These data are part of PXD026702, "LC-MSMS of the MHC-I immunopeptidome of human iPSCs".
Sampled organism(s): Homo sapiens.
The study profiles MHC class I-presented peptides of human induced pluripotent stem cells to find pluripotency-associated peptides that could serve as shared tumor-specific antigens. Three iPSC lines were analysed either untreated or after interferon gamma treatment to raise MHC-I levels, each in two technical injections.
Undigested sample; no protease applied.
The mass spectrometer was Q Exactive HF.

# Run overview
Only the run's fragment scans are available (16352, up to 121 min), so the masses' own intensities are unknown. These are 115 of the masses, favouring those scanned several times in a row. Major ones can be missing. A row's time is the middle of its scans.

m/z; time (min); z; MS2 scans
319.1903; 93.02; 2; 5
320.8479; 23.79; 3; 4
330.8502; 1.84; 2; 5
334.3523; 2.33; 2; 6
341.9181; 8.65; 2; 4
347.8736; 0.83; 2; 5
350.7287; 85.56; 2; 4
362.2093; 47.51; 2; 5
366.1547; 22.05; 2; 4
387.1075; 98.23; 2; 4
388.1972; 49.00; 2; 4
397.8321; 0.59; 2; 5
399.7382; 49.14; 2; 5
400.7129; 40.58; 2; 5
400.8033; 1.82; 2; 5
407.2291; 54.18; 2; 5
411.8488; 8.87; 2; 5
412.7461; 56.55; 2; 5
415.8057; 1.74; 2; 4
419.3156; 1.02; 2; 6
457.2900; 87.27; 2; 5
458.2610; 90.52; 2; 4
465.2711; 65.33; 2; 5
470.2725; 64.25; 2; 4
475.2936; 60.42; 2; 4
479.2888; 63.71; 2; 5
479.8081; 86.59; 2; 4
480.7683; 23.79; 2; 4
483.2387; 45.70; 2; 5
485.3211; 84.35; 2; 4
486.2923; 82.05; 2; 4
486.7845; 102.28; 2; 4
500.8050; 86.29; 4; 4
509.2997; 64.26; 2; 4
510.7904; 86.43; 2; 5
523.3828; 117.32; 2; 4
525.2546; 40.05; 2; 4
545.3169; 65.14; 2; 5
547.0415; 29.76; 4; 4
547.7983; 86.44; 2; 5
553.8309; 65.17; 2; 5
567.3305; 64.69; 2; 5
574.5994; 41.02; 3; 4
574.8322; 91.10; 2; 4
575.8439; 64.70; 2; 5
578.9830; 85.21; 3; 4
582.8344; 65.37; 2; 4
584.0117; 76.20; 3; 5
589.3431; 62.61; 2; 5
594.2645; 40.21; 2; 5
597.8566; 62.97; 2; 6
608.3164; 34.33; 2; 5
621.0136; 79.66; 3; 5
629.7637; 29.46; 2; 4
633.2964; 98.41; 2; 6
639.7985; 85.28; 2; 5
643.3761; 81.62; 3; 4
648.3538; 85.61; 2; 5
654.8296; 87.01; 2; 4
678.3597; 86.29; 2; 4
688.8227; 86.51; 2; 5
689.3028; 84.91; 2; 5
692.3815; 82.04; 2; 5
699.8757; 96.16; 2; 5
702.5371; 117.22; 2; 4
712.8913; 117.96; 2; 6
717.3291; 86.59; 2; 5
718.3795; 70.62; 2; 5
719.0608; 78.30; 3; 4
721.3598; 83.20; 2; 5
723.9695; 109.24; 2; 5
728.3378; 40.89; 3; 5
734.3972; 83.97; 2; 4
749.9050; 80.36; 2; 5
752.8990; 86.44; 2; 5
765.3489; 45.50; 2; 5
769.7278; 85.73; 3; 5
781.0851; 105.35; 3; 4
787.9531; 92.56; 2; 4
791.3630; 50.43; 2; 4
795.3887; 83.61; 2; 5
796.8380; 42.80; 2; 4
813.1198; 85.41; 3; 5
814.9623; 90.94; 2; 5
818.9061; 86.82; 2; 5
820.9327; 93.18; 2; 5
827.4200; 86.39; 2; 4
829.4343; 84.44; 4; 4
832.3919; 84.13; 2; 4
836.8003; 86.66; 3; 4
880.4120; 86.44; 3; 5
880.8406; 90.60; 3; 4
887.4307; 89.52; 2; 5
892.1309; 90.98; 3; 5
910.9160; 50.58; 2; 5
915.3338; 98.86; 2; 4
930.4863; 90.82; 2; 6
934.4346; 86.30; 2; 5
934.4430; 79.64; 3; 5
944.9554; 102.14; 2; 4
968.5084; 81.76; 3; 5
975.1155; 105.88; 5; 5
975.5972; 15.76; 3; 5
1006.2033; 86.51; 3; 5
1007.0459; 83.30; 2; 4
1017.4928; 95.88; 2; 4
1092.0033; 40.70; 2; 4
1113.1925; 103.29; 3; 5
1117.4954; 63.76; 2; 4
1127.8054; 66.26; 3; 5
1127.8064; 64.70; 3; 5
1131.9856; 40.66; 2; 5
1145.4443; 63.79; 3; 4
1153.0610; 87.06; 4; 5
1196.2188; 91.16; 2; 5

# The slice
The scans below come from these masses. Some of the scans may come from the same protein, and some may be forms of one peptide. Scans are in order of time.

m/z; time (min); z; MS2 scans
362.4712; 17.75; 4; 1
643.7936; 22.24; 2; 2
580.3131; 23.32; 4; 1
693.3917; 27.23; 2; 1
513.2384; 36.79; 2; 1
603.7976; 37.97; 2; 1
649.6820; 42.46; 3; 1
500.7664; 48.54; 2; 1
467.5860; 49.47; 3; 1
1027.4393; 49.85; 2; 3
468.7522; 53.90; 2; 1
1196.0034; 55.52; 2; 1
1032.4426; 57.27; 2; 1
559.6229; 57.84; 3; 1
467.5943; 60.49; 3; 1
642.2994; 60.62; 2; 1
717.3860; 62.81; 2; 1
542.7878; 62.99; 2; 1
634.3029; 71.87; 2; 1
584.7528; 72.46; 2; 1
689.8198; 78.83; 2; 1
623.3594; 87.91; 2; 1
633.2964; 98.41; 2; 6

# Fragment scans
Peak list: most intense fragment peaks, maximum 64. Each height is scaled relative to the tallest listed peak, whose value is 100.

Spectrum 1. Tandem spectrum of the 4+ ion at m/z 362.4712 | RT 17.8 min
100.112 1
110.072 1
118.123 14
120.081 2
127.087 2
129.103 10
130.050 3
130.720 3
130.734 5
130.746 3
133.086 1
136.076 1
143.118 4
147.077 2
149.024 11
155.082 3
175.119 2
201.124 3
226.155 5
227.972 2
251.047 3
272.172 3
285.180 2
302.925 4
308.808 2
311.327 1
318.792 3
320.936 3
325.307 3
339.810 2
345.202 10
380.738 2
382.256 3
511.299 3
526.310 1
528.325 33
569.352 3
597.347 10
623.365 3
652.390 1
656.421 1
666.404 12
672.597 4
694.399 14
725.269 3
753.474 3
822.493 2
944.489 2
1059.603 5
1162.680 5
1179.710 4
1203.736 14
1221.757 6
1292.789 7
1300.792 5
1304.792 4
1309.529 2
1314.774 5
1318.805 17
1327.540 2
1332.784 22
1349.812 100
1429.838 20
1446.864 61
Fragment assignments: {"y12": 1349.812, "p": 1446.864, "y4": 528.325, "y12-17": 1332.784, "b7": 694.399, "a7": 666.404, "y11": 1292.789, "y10-17": 1162.680, "int. PK": 226.155, "b12": 1300.792, "y10": 1179.710, "b6": 623.365, "y4-17": 511.299, "b2": 155.082, "y1-17": 130.050, "int. KPR": 382.256, "y6": 753.474, "y1": 147.077, "a2": 127.087, "y5": 656.421}
Plausible peptides:
  PGLARQAPKPRKQ, high, 99%
From: Dermcidin (DCD, P81605), a common contaminant

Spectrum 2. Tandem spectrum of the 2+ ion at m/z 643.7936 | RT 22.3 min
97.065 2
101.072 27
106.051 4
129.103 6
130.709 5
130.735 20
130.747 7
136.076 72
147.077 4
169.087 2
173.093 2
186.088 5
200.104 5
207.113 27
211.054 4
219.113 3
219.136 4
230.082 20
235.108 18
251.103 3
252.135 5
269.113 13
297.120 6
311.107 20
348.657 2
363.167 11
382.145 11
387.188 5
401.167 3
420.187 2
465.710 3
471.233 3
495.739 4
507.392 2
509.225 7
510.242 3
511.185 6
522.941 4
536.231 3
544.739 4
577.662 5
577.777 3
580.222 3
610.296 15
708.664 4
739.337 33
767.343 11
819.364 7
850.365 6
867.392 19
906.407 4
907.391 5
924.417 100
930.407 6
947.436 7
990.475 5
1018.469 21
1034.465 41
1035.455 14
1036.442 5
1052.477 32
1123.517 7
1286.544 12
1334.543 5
Fragment assignments: {"y9": 924.417, "imm(Y)": 136.076, "y10-18": 1034.465, "y7": 739.337, "y10": 1052.477, "a2": 207.113, "imm(Q)": 101.072, "b10": 1018.469, "y8": 867.392, "b2": 235.108, "y6": 610.296, "y10-17": 1035.455, "y2": 269.113, "b3": 363.167, "y11": 1123.517, "b9": 947.436, "b9-17": 930.407, "y8-17": 850.365, "int. AQ": 200.104, "a10": 990.475, "y9-17": 907.391, "int. QG": 186.088, "y9-18": 906.407, "y1": 106.051, "int. QEGR": 471.233, "b9-17^2": 465.710, "y2-18": 251.103, "b4": 420.187}
Plausible peptides:
  YAQGQEGRGAYS, high, 99%
From: Histone-lysine N-methyltransferase SETD1A (SETD1A, O15047)

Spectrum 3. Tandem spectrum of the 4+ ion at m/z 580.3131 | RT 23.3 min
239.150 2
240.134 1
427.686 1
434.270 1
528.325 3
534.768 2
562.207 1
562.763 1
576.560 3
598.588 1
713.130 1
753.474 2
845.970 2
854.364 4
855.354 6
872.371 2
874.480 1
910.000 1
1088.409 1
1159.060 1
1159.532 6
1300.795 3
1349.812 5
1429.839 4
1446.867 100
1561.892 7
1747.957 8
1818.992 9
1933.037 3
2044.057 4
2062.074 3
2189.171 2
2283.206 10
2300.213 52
Against scan 1, the neutral mass is about 871.37 Da heavier. Shared peaks include that scan's y4, y6 and y12.
Fragment assignments: {"y13": 1446.867, "y17": 1818.992, "y16": 1747.957, "y14": 1561.892, "b8-17": 855.354, "y12": 1349.812, "y13-17": 1429.839, "b19": 2044.057, "b8-18": 854.364, "y18": 1933.037, "y19": 2062.074, "y4": 528.325, "b8": 872.371, "b2-18": 239.150, "y6": 753.474, "y15^2": 845.970, "y16^2": 874.480, "b8-18^2": 427.686, "b2-17": 240.134, "y17^2": 910.000}
Plausible peptides:
  QKENAGEDPGLARQAPKPRKQ, high, 99%
From: Dermcidin (DCD, P81605), a common contaminant

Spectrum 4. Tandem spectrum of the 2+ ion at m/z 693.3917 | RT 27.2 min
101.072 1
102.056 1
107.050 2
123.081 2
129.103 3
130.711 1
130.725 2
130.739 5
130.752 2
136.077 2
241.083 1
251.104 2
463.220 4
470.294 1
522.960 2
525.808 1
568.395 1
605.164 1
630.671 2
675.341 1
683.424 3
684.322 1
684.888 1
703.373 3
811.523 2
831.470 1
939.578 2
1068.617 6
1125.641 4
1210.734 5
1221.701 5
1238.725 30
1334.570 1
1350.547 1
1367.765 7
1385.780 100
Fragment assignments: {"p": 1385.780, "b11": 1238.725, "b9": 1068.617, "a11": 1210.734, "b11-17": 1221.701, "b10": 1125.641, "y6": 703.373, "b6": 683.424, "b7": 811.523, "b8": 939.578, "p-17^2": 684.888, "imm(Q)": 101.072, "b9-18^2": 525.808, "b5": 568.395, "b8^2": 470.294, "imm(E)": 102.056}
Plausible peptides:
  RVAIKDKQEGIE, high, 99%
From: DNA-directed RNA polymerase II subunit RPB11-a (POLR2J, P52435)

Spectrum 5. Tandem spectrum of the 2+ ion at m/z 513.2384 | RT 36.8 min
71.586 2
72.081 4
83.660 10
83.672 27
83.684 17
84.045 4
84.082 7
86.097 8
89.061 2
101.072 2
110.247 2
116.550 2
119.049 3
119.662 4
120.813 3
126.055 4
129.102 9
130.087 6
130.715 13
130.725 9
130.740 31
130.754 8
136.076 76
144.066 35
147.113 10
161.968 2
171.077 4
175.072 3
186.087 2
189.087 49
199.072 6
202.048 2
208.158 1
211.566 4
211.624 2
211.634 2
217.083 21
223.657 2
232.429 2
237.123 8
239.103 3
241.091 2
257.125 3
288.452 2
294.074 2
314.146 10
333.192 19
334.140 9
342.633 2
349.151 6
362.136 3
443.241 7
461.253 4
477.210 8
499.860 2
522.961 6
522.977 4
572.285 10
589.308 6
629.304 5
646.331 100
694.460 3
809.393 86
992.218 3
Fragment assignments: {"y5": 646.331, "y6": 809.393, "imm(Y)": 136.076, "a2": 189.087, "b2": 217.083, "y2": 333.192, "y1": 147.113, "y4-17": 572.285, "int. GQQ": 314.146, "y1-18": 129.102, "int. YGQQ": 477.210, "y3-18": 443.241, "imm(K-17)": 84.082, "y1-17": 130.087, "b2-18": 199.072, "y4": 589.308, "int. YGQ": 349.151, "y5-17": 629.304, "y3": 461.253, "imm(Q-17)": 84.045, "b3-18": 362.136, "int. QQ": 257.125, "imm(Q)": 101.072, "int. GQ": 186.087}
Plausible peptides:
  DTYGQQWK, high, 99%
From: Heterogeneous nuclear ribonucleoprotein R (HNRNPR, O43390)

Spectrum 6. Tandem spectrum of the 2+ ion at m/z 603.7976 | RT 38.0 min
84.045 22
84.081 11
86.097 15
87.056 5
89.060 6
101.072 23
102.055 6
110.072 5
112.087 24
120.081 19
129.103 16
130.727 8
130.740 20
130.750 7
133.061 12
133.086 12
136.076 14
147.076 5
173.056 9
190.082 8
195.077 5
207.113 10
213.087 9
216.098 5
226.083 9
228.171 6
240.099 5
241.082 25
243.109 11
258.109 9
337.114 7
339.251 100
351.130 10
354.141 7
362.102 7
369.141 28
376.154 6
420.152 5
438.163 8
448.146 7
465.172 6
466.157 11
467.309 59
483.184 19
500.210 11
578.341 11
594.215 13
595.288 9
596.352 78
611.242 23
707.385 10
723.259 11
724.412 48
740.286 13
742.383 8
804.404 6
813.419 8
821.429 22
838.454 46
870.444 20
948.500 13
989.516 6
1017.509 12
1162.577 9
Fragment assignments: {"imm(R-17)": 112.087, "imm(Q)": 101.072, "imm(Q-17)": 84.045, "b9": 870.444, "imm(F)": 120.081, "imm(L/I)": 86.097, "y1": 133.061, "b10": 1017.509, "y2-17": 173.056, "p-17^2": 595.288, "y2": 190.082, "b8": 813.419, "b7": 742.383, "a10": 989.516, "imm(N)": 87.056}
Plausible peptides:
  RAITDGQAGFGN, fairly high, 90%
From: YTH domain-containing family protein 3 (YTHDF3, Q7Z739)

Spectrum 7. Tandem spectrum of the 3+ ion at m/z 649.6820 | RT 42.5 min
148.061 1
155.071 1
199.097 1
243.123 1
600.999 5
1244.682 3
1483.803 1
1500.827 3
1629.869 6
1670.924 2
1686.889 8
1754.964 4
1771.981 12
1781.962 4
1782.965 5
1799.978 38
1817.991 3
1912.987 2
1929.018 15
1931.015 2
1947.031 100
Against scan 4, the neutral mass is about 561.26 Da heavier. Moved by the same mass: scan 4's b6 to 1244.682 (b10 here), b8 to 1500.827 (b12 here), b9 to 1629.869 (b13 here), b10 to 1686.889 (b14 here), b11 to 1799.978 (b15 here).
Fragment assignments: {"p": 1947.031, "b15": 1799.978, "a15": 1771.981, "b14": 1686.889, "b13": 1629.869, "b15-17": 1782.965, "b15-18": 1781.962, "y15": 1817.991, "b10": 1244.682, "b12": 1500.827, "y14-18": 1670.924, "b3-18^2": 199.097, "y1": 148.061, "b12-17": 1483.803}
Plausible peptides:
  EERFRVAIKDKQEGIE, fairly high, 90%
From: DNA-directed RNA polymerase II subunit RPB11-a (POLR2J, P52435)

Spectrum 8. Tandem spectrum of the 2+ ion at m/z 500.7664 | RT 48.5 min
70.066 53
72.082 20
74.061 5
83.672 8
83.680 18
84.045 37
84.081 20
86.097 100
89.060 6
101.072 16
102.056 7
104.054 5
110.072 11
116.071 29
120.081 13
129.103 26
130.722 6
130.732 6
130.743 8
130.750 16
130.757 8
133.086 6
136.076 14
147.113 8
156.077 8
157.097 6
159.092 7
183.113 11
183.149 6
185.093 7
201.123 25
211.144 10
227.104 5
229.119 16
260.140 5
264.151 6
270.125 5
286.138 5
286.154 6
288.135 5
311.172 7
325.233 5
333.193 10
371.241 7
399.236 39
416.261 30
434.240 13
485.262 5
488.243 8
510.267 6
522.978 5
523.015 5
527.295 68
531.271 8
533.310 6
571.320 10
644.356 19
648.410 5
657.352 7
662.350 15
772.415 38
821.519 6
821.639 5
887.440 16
Fragment assignments: {"imm(L/I)": 86.097, "imm(P)": 70.066, "y7": 772.415, "imm(Q-17)": 84.045, "y1": 116.071, "a2": 201.123, "y5": 644.356, "b2": 229.119, "y8": 887.440, "imm(Q)": 101.072, "y4": 531.271, "y2-17": 227.104, "imm(M)": 104.054, "b3": 286.138}
Plausible peptides:
  LDGAIRMQP, high, 99%
From: 3-hydroxyacyl-CoA dehydrogenase type-2 (HSD17B10, Q99714)
Likely interfering peptide: RELQPSEEVTWK/3 at m/z 501.26, with y1 147.113, b2 286.154, y2 333.193, b3 399.236, y3 434.240, b4 527.295, y4 533.310, y5 662.350

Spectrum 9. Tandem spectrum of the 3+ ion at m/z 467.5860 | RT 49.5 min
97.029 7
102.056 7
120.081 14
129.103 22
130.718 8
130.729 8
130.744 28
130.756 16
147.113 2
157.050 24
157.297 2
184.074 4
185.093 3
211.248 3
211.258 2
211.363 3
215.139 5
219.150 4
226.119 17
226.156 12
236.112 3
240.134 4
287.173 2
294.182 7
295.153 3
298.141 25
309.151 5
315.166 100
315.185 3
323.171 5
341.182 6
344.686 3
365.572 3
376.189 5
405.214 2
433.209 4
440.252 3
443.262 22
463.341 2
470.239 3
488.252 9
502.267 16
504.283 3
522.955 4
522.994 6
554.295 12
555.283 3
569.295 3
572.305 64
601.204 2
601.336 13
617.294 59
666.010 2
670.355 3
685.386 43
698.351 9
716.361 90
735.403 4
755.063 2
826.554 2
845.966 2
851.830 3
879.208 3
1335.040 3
Fragment assignments: {"y3": 315.166, "b6": 716.361, "y5": 572.305, "b5": 617.294, "y6": 685.386, "y3-17": 298.141, "y4": 443.262, "int. PQ": 226.119, "int. PKFE": 502.267, "imm(F)": 120.081, "int. PKFEV": 601.336, "int. PK": 226.156, "y5-18": 554.295, "b6-18": 698.351, "b4": 488.252, "imm(E)": 102.056, "b3": 341.182, "int. FEV": 376.189, "b5^2": 309.151, "b3-18": 323.171, "int. KFEV": 504.283, "b4-18": 470.239, "y5-17": 555.283, "a2": 185.093, "int. KFE": 405.214}
Plausible peptides:
  DPKFEVIEKPQA, high, 99%
From: ATP synthase peripheral stalk subunit F6, mitochondrial (ATP5PF, P18859)

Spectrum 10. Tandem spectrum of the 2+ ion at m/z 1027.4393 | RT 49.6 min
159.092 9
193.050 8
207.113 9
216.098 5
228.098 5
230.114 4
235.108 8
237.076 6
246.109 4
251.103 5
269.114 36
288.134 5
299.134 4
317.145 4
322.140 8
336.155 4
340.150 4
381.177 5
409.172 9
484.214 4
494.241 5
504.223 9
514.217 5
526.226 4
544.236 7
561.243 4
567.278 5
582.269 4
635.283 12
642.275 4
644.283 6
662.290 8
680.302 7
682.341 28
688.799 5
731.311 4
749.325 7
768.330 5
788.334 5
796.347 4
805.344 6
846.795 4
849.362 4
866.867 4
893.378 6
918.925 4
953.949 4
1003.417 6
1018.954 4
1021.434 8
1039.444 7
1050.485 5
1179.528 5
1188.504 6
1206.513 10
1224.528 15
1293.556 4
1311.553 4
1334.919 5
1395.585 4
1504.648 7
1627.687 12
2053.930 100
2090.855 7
Fragment assignments: {"y2": 269.114, "b12": 1224.528, "b16": 1627.687, "b12-18": 1206.513, "imm(W)": 159.092, "y4-18": 409.172, "a2": 207.113, "b4-18": 504.223, "y3-18": 322.140, "b10-18": 1021.434, "b2": 235.108, "b6-18": 662.290, "b7-18": 749.325, "b6": 680.302, "b10": 1039.444, "b9-18": 893.378, "int. GTS-18": 228.098, "y5": 514.217, "y2-18": 251.103, "b5-18": 561.243, "y3": 340.150, "int. QST": 317.145, "y6": 642.275, "b14-17": 1395.585, "int. QST-18": 299.134, "b3": 336.155, "int. GTS": 246.109, "b13-18": 1293.556, "b13": 1311.553}
Plausible peptides:
  FSTWGTSGSQGQSTQSSAYS, high, 99%
From: YTH domain-containing family protein 3 (YTHDF3, Q7Z739)

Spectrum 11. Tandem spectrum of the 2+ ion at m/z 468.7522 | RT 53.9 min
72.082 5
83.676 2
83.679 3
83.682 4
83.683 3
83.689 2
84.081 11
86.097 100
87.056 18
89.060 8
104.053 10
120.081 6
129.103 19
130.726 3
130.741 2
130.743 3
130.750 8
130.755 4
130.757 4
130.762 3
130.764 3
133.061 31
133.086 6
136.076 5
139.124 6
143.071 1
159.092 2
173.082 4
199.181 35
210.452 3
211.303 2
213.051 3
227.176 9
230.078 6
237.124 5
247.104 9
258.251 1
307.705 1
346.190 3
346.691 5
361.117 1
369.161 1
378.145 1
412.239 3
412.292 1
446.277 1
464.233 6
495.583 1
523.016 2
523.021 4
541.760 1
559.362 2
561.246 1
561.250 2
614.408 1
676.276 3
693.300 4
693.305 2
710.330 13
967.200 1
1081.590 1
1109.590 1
Fragment assignments: {"imm(L/I)": 86.097, "a2": 199.181, "y1": 133.061, "imm(N)": 87.056, "y6": 710.330, "imm(K-17)": 84.081, "imm(M)": 104.053, "b2": 227.176, "y2": 247.104, "imm(F)": 120.081, "int. KGFM": 464.233, "y2-17": 230.078, "y6-17": 693.300, "b5": 559.362, "y3": 378.145, "b4": 412.292, "y3-17": 361.117, "int. LKGF": 446.277}
Plausible peptides:
  ILKGFMNN, high, 99%
From: Nuclear receptor-binding factor 2 (NRBF2, Q96F24)

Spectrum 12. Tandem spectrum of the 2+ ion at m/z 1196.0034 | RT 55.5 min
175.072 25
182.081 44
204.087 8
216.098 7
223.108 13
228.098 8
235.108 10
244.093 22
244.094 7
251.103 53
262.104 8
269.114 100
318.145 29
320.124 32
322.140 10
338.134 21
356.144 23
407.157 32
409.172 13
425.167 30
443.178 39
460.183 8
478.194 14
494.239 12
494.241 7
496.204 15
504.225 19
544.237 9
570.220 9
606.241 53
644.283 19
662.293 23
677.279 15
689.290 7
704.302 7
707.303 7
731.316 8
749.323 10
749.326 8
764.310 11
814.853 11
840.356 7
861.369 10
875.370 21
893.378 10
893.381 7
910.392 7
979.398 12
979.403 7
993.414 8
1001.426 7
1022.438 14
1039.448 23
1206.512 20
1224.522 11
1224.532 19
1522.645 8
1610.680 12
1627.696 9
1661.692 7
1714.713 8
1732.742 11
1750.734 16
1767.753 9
Relative to scan 10, this peptide measures about 337.13 Da heavier. The peaks in common include scan 10's b2, b10, b12 and b16. Moved by the same mass: that scan's y2 to 606.241 (y5 here), y3 to 677.279 (y6 here), y6 to 979.398 (y9 here).
Fragment assignments: {"y2": 269.114, "y2-18": 251.103, "y5": 606.241, "y1": 182.081, "y4": 443.178, "y4-18": 425.167, "b3-18": 318.145, "int. SS": 175.072, "b10": 1039.448, "y3": 356.144, "b6-18": 662.293, "int. SSS-18": 244.093, "y3-18": 338.134, "b12-18": 1206.512, "b4-18": 504.225, "b12": 1224.532, "y6": 677.279, "int. SSAY": 409.172, "b16-17": 1610.680, "y9": 979.398, "y7": 764.310, "b2": 235.108, "int. SAY": 322.140, "b9-18": 893.378, "b16": 1627.696, "b18-18": 1767.753, "b7-18": 749.326, "b15-18": 1522.645, "int. SSS": 262.104, "int. SQ": 216.098}
Plausible peptides:
  FSTWGTSGSQGQSTQSSAYSSSY, high, 99%
From: YTH domain-containing family protein 3 (YTHDF3, Q7Z739)

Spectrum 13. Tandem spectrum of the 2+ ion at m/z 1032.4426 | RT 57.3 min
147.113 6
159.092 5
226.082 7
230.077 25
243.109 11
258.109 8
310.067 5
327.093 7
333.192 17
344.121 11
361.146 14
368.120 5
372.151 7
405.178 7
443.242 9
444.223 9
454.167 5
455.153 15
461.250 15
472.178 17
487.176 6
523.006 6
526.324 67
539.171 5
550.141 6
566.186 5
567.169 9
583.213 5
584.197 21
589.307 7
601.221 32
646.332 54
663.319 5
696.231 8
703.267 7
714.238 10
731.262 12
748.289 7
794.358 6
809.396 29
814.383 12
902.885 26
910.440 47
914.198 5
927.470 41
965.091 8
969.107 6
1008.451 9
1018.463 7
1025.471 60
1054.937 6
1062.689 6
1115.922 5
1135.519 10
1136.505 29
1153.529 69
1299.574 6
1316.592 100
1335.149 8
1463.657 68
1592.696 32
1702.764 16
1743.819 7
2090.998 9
Relative to scan 5, this peptide measures about 1038.41 Da heavier. The peaks in common include that scan's y1, y2, y3, y4, y5 and y6.
Fragment assignments: {"y10": 1316.592, "y9": 1153.529, "y11": 1463.657, "y8": 1025.471, "y5": 646.332, "y7": 910.440, "y12": 1592.696, "b5": 601.221, "y6": 809.396, "y9-17": 1136.505, "b2": 230.077, "b5-17": 584.197, "b4": 472.178, "y2": 333.192, "y13-18": 1702.764, "b4-17": 455.153, "y3": 461.250, "b6-17": 731.262, "int. NQ": 243.109, "b3": 344.121, "y9-18": 1135.519, "y3-17": 444.223, "y8-17": 1008.451, "y3-18": 443.242, "int. QE": 258.109, "b3-17": 327.093, "b6": 748.289, "int. NQE": 372.151, "int. QEF": 405.178, "y4": 589.307, "y10-17": 1299.574, "y1": 147.113, "int. DNQE": 487.176, "imm(W)": 159.092, "b4-18": 454.167, "b5-18": 583.213}
Plausible peptides:
  NDNQEFYQDTYGQQWK, high, 99%
From: Heterogeneous nuclear ribonucleoprotein R (HNRNPR, O43390)

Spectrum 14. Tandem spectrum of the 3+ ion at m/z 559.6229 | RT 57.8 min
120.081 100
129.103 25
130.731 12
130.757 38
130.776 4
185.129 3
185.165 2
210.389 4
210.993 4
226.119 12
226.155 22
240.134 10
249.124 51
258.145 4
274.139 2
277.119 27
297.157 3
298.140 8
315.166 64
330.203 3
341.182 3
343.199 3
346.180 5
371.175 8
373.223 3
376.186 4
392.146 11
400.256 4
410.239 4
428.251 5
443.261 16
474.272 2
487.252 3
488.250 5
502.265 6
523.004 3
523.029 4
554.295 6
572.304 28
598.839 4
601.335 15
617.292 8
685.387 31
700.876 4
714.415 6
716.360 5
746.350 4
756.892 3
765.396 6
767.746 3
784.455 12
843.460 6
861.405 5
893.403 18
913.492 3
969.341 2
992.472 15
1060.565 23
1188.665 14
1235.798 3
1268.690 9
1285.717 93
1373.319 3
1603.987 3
Compared with scan 9, the neutral mass is about 276.11 Da heavier. Shared peaks include that scan's y3, y4, y5 and y6. Moved by the same mass: that scan's b3 to 617.292 (b5 here), b5 to 893.403 (b7 here), b6 to 992.472 (b8 here).
Fragment assignments: {"imm(F)": 120.081, "y11": 1285.717, "y3": 315.166, "a2": 249.124, "y6": 685.387, "y5": 572.304, "b2": 277.119, "y9": 1060.565, "int. PK": 226.155, "b7": 893.403, "y4": 443.261, "int. PKFEV": 601.335, "b8": 992.472, "y10": 1188.665, "y7": 784.455, "int. PQ": 226.119, "b3": 392.146, "int. EK-18": 240.134, "y11-17": 1268.690, "b5": 617.292, "y3-17": 298.140, "int. PKFE": 502.265, "y13^2": 765.396, "int. PKFEVI": 714.415, "y5-18": 554.295, "int. DPKF": 488.250, "int. EK": 258.145, "int. FEV": 376.186, "b6-18": 746.350, "y12^2": 700.876, "int. PKF": 373.223, "y6^2": 343.199, "y8": 913.492, "y3-18": 297.157, "int. DPK": 341.182}
Plausible peptides:
  FEDPKFEVIEKPQA, high, 99%
From: ATP synthase peripheral stalk subunit F6, mitochondrial (ATP5PF, P18859)

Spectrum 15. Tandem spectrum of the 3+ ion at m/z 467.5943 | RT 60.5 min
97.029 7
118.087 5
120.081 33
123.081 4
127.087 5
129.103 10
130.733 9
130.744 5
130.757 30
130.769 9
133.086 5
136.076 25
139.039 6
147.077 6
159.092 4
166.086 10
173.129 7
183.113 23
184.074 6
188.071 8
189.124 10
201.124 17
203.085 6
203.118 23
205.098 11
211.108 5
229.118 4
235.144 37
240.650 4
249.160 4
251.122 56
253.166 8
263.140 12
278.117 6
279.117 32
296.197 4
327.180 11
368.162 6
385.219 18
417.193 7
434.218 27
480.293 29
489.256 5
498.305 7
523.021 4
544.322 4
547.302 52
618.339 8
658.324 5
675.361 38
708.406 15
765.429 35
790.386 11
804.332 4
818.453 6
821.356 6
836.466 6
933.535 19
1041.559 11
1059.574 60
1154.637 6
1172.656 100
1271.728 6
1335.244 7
Fragment assignments: {"y10": 1172.656, "y9": 1059.574, "y4": 547.302, "y6": 675.361, "b7-18": 765.429, "b4-18": 480.293, "y3": 434.218, "int. RLD": 385.219, "a2": 201.124, "b6-18": 708.406, "y7": 790.386, "y9-18": 1041.559, "y5": 618.339, "b4": 498.305, "y3-17": 417.193, "y2": 278.117, "y10-18": 1154.637, "y1": 147.077, "b8-18": 836.466, "y11": 1271.728, "b2-18": 211.108, "b4-18^2": 240.650, "b2": 229.118}
Plausible peptides:
  EVIRLDGAIRMQ, high, 99%
From: 3-hydroxyacyl-CoA dehydrogenase type-2 (HSD17B10, Q99714)

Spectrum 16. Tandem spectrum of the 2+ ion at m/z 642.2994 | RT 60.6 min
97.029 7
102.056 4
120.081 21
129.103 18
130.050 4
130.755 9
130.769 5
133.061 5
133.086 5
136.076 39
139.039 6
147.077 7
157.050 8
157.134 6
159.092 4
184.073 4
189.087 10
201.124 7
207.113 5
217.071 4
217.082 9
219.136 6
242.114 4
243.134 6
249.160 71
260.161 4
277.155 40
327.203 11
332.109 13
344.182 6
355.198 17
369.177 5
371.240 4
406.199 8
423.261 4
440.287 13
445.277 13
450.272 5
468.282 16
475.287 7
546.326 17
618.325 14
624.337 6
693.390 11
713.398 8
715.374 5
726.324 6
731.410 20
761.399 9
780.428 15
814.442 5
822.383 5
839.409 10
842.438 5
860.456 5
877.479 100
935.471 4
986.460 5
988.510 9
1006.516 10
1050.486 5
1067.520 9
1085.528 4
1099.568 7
Fragment assignments: {"imm(F)": 120.081, "b3": 332.109, "a2": 189.087, "y7": 839.409, "y9": 1067.520, "b2": 217.082, "y6": 726.324, "y1": 133.061, "y9-17": 1050.486, "y7-17": 822.383, "imm(E)": 102.056, "y8-17": 935.471}
Plausible peptides:
  SEDILKGFM[+15.9949]NN, fairly high, 90%
From: Nuclear receptor-binding factor 2 (NRBF2, Q96F24)

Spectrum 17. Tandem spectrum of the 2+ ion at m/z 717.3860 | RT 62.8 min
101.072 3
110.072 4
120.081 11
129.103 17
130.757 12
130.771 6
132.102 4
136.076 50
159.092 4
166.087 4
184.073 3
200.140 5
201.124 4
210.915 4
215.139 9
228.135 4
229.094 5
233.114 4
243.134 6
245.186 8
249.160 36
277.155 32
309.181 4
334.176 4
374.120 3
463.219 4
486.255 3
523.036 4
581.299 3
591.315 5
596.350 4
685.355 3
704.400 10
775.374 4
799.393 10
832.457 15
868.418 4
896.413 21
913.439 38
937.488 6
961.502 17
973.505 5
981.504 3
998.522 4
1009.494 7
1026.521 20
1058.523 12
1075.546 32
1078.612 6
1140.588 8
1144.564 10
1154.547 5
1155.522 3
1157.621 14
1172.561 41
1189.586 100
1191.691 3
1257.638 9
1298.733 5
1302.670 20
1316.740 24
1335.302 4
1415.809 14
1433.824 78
Fragment assignments: {"b10": 1189.586, "imm(Y)": 136.076, "b10-17": 1172.561, "a2": 249.160, "b2": 277.155, "b9": 1075.546, "b11": 1302.670, "b8": 961.502, "b7": 832.457, "y10": 1157.621, "b9-17": 1058.523, "b6": 704.400, "y10-17": 1140.588, "y2": 245.186, "int. NI-28": 200.140, "b5": 591.315, "int. NN": 229.094, "b4": 463.219, "int. NI": 228.135, "y1": 132.102, "b3": 334.176, "imm(Q)": 101.072}
Plausible peptides:
  YLGEKIQENNII, high, 99%
From: FAD-dependent oxidoreductase domain-containing protein 1 (FOXRED1, Q96CU9)

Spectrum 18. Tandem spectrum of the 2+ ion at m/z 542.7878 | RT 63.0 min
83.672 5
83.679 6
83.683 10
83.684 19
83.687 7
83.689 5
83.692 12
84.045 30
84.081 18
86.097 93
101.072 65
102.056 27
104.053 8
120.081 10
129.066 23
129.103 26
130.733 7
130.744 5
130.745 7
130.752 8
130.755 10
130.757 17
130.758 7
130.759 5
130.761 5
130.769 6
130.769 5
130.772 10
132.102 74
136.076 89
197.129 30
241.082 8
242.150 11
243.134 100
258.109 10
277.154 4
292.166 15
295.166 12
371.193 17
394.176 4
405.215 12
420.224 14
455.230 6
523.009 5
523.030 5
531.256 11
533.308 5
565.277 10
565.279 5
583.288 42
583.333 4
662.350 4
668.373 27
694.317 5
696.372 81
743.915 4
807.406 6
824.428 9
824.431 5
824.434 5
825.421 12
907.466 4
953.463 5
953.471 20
Fragment assignments: {"y2-18": 243.134, "imm(L/I)": 86.097, "imm(Y)": 136.076, "b6": 696.372, "y1": 132.102, "a2": 101.072, "b5": 583.288, "imm(E-18)": 84.045, "imm(E)": 102.056, "a6": 668.373, "b2": 129.066, "b8": 953.471, "imm(K-17)": 84.081, "y3-18": 371.193, "int. YK": 292.166, "b4": 420.224, "int. YIQ": 405.215, "int. IQ": 242.150, "int. QE": 258.109, "b5-18": 565.277, "b7-17": 807.406, "int. YKY": 455.230, "b7": 824.431, "int. KYIQ": 533.308, "int. YI": 277.154}
Plausible peptides:
  GAYKYIQEL, high, 99%
From: Large ribosomal subunit protein eL15 (RPL15, P61313)

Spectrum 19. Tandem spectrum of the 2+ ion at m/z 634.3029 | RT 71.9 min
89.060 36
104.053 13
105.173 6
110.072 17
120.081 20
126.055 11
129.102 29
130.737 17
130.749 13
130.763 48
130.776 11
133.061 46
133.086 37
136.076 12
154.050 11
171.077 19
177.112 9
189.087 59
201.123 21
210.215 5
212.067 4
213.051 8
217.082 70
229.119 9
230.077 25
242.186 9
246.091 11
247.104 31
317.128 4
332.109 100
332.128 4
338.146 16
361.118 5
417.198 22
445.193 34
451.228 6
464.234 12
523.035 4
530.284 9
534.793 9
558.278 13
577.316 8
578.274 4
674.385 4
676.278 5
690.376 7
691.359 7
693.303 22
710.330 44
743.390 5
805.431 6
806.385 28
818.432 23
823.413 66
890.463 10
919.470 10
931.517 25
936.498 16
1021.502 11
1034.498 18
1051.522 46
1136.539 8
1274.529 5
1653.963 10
Against scan 16, the neutral mass is about 15.99 Da lighter. Shared peaks include scan 16's b2, b3 and y1. Moved by the same mass: that scan's y6 to 710.330, y7 to 823.413, y9 to 1051.522.
Fragment assignments: {"b3": 332.109, "b2": 217.082, "y7": 823.413, "a2": 189.087, "y9": 1051.522, "y1": 133.061, "y6": 710.330, "b4": 445.193, "y2": 247.104, "y7-17": 806.385, "y2-17": 230.077, "a4": 417.198, "y6-17": 693.303, "int. DI-28": 201.123, "imm(F)": 120.081, "y9-17": 1034.498, "y8": 936.498, "b5": 558.278, "imm(M)": 104.053, "int. KGFM": 464.234, "int. MN": 246.091, "b9": 1021.502, "y8-17": 919.470, "b8": 890.463, "int. LK": 242.186, "a5": 530.284, "int. DI": 229.119, "b7": 743.390, "y3-17": 361.118}
Plausible peptides:
  SEDILKGFMNN, high, 99%
From: Nuclear receptor-binding factor 2 (NRBF2, Q96F24)

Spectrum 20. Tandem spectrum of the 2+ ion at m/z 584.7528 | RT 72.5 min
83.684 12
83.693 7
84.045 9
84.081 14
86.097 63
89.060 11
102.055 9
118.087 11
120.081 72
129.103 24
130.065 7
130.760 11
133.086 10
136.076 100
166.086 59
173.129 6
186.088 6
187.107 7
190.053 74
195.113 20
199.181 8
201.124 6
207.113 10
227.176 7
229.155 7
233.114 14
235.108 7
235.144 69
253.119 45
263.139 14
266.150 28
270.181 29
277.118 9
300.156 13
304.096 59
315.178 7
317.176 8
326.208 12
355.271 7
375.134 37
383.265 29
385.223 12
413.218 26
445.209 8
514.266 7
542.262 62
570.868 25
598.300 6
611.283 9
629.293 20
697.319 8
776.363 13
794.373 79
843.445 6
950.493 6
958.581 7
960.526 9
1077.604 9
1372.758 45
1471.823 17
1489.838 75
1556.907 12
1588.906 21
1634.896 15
Fragment assignments: {"y7": 794.373, "b1": 190.053, "imm(F)": 120.081, "int. PPAFE": 542.262, "b2": 304.096, "y1": 166.086, "y2": 253.119, "b3": 375.134, "int. APP": 266.150, "int. PPAF": 413.218, "int. PPAFES": 629.293, "y7-18": 776.363, "imm(E)": 102.055, "imm(E-18)": 84.045, "int. PAFE": 445.209, "y6": 697.319, "y2-18": 235.108}
Plausible peptides:
  [+42.0106]-M[+15.9949]NAPPAFESF, high, 99%
From: DNA-directed RNA polymerase II subunit RPB11-a (POLR2J, P52435) (or a close relative)

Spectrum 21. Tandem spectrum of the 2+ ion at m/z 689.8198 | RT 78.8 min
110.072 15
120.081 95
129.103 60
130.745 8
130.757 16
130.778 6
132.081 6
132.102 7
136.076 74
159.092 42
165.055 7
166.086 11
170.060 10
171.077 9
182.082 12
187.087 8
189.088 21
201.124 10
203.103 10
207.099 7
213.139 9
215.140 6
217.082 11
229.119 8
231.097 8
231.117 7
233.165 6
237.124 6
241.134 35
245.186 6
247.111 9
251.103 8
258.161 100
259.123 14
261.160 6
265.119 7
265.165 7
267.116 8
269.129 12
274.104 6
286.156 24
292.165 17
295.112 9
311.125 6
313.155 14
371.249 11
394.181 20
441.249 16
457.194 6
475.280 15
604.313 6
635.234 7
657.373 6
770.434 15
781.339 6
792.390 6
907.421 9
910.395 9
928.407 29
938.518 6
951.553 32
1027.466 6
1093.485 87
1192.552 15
Fragment assignments: {"a2": 258.161, "imm(F)": 120.081, "y9": 1093.485, "imm(Y)": 136.076, "imm(W)": 159.092, "b2": 286.156, "int. ST": 189.088, "int. YK": 292.165, "y3": 441.249, "y10": 1192.552, "y2": 313.155, "y1": 166.086, "y7": 907.421, "int. ST-18": 171.077, "int. TY": 265.119, "y6": 792.390, "int. TY-28": 237.124, "y4": 604.313}
Plausible peptides:
  WVGEDSTYKFF, high, 99%
From: Large ribosomal subunit protein eL15 (RPL15, P61313)

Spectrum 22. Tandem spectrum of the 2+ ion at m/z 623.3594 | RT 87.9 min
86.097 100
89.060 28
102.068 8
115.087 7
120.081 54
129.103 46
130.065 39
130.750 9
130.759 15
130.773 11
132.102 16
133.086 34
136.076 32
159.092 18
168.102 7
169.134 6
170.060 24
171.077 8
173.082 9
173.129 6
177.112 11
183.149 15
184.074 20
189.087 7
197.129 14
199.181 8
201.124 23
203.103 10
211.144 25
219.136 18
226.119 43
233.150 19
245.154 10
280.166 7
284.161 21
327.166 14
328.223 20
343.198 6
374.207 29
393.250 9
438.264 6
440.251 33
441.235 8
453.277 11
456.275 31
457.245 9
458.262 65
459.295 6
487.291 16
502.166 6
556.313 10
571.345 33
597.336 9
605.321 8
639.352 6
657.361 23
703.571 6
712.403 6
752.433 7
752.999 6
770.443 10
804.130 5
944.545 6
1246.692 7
Fragment assignments: {"imm(L/I)": 86.097, "y4": 458.262, "y4-18": 440.251, "y5": 571.345, "imm(Y)": 136.076, "int. PLY": 374.207, "b6-18": 657.361, "b3-18": 284.161, "y2": 233.150, "y1": 132.102, "int. LPLY": 487.291, "int. PQT": 327.166, "b7-18": 770.443, "b2-18": 171.077, "y4-17": 441.235, "b2": 189.087, "y3-18": 343.198, "int. PLYLPQ": 712.403, "y8": 944.545}
Plausible peptides:
  TSLPLYLPQTL, high, 99%
From: Germinal-center associated nuclear protein (MCM3AP, O60318)

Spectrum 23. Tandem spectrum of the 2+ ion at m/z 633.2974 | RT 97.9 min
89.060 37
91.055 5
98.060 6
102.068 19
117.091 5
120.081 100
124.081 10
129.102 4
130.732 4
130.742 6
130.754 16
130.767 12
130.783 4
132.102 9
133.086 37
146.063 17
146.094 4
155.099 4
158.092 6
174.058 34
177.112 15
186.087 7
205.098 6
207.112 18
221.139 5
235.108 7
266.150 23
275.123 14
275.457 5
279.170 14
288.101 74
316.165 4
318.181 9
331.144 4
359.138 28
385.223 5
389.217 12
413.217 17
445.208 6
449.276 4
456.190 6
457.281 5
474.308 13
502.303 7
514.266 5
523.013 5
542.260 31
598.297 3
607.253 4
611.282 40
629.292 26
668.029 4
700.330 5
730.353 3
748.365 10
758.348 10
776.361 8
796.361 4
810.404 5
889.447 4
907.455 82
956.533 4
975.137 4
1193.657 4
Fragment assignments: {"imm(F)": 120.081, "y8": 907.455, "b2": 288.101, "b1": 174.058, "int. PPAFE": 542.260, "b3": 359.138, "int. PPAFES": 629.292, "int. APP": 266.150, "int. SF-28": 207.112, "int. PPAF": 413.217, "a1": 146.063, "y2": 279.170, "y1": 132.102, "int. NA": 186.087, "int. SF": 235.108, "int. NA-28": 158.092, "b4": 456.190, "int. PAFE": 445.208, "y7": 810.404, "a3": 331.144, "y8-18": 889.447, "int. PAF": 316.165, "b6-17": 607.253}
Plausible peptides:
  [+42.0106]-MNAPPAFESFL, high, 99%
From: DNA-directed RNA polymerase II subunit RPB11-a (POLR2J, P52435) (or a close relative)

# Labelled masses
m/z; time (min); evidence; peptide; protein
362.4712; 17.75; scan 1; PGLARQAPKPRKQ; DCD, a contaminant
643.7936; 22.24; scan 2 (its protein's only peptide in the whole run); YAQGQEGRGAYS; SETD1A (rests on one peptide)
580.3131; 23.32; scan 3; QKENAGEDPGLARQAPKPRKQ; DCD, a contaminant
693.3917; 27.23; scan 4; RVAIKDKQEGIE; POLR2J
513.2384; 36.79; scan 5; DTYGQQWK; HNRNPR
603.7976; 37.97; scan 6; RAITDGQAGFGN; YTHDF3
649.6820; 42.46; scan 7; EERFRVAIKDKQEGIE; POLR2J
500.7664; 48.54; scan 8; LDGAIRMQP; HSD17B10
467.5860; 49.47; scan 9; DPKFEVIEKPQA; ATP5PF
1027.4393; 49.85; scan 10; FSTWGTSGSQGQSTQSSAYS; YTHDF3
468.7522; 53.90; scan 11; ILKGFMNN; NRBF2
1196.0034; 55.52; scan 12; FSTWGTSGSQGQSTQSSAYSSSY; YTHDF3
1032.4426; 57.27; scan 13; NDNQEFYQDTYGQQWK; HNRNPR
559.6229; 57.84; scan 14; FEDPKFEVIEKPQA; ATP5PF
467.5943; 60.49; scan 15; EVIRLDGAIRMQ; HSD17B10
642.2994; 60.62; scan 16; SEDILKGFM[+15.9949]NN; NRBF2
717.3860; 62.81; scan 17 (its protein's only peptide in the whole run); YLGEKIQENNII; FOXRED1 (rests on one peptide)
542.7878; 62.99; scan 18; GAYKYIQEL; RPL15
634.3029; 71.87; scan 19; SEDILKGFMNN; NRBF2
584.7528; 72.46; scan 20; [+42.0106]-M[+15.9949]NAPPAFESF; POLR2J (or a close relative)
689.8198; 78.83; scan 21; WVGEDSTYKFF; RPL15
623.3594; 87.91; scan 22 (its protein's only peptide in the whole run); TSLPLYLPQTL; MCM3AP (rests on one peptide)
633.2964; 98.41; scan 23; [+42.0106]-MNAPPAFESFL; POLR2J (or a close relative)

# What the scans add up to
- Scans 1 and 3: 2 peptides of Dermcidin (DCD, P81605), a common contaminant. These scans cover residues 41-61 of its 110 residues.
- Scans 4, 7, 20 and 23: 4 peptides of DNA-directed RNA polymerase II subunit RPB11-a (POLR2J, P52435). These scans cover residues 1-11 and 102-117 of its 117 residues. 2 of the peptides could also come from a close relative.
- Scans 5 and 13: 2 peptides of Heterogeneous nuclear ribonucleoprotein R (HNRNPR, O43390). These scans cover residues 618-633 of its 633 residues.
- Scans 6, 10 and 12: 3 peptides of YTH domain-containing family protein 3 (YTHDF3, Q7Z739). These scans cover residues 133-155 and 164-175 of its 585 residues.
- Scans 8 and 15: 2 peptides of 3-hydroxyacyl-CoA dehydrogenase type-2 (HSD17B10, Q99714). These scans cover residues 249-261 of its 261 residues.
- Scans 9 and 14: 2 peptides of ATP synthase peripheral stalk subunit F6, mitochondrial (ATP5PF, P18859). These scans cover residues 95-108 of its 108 residues.
- Scans 11, 16 and 19: 2 peptides of Nuclear receptor-binding factor 2 (NRBF2, Q96F24). These scans cover residues 277-287 of its 287 residues.
- Scans 18 and 21: 2 peptides of Large ribosomal subunit protein eL15 (RPL15, P61313). These scans cover residues 2-10 and 120-130 of its 204 residues.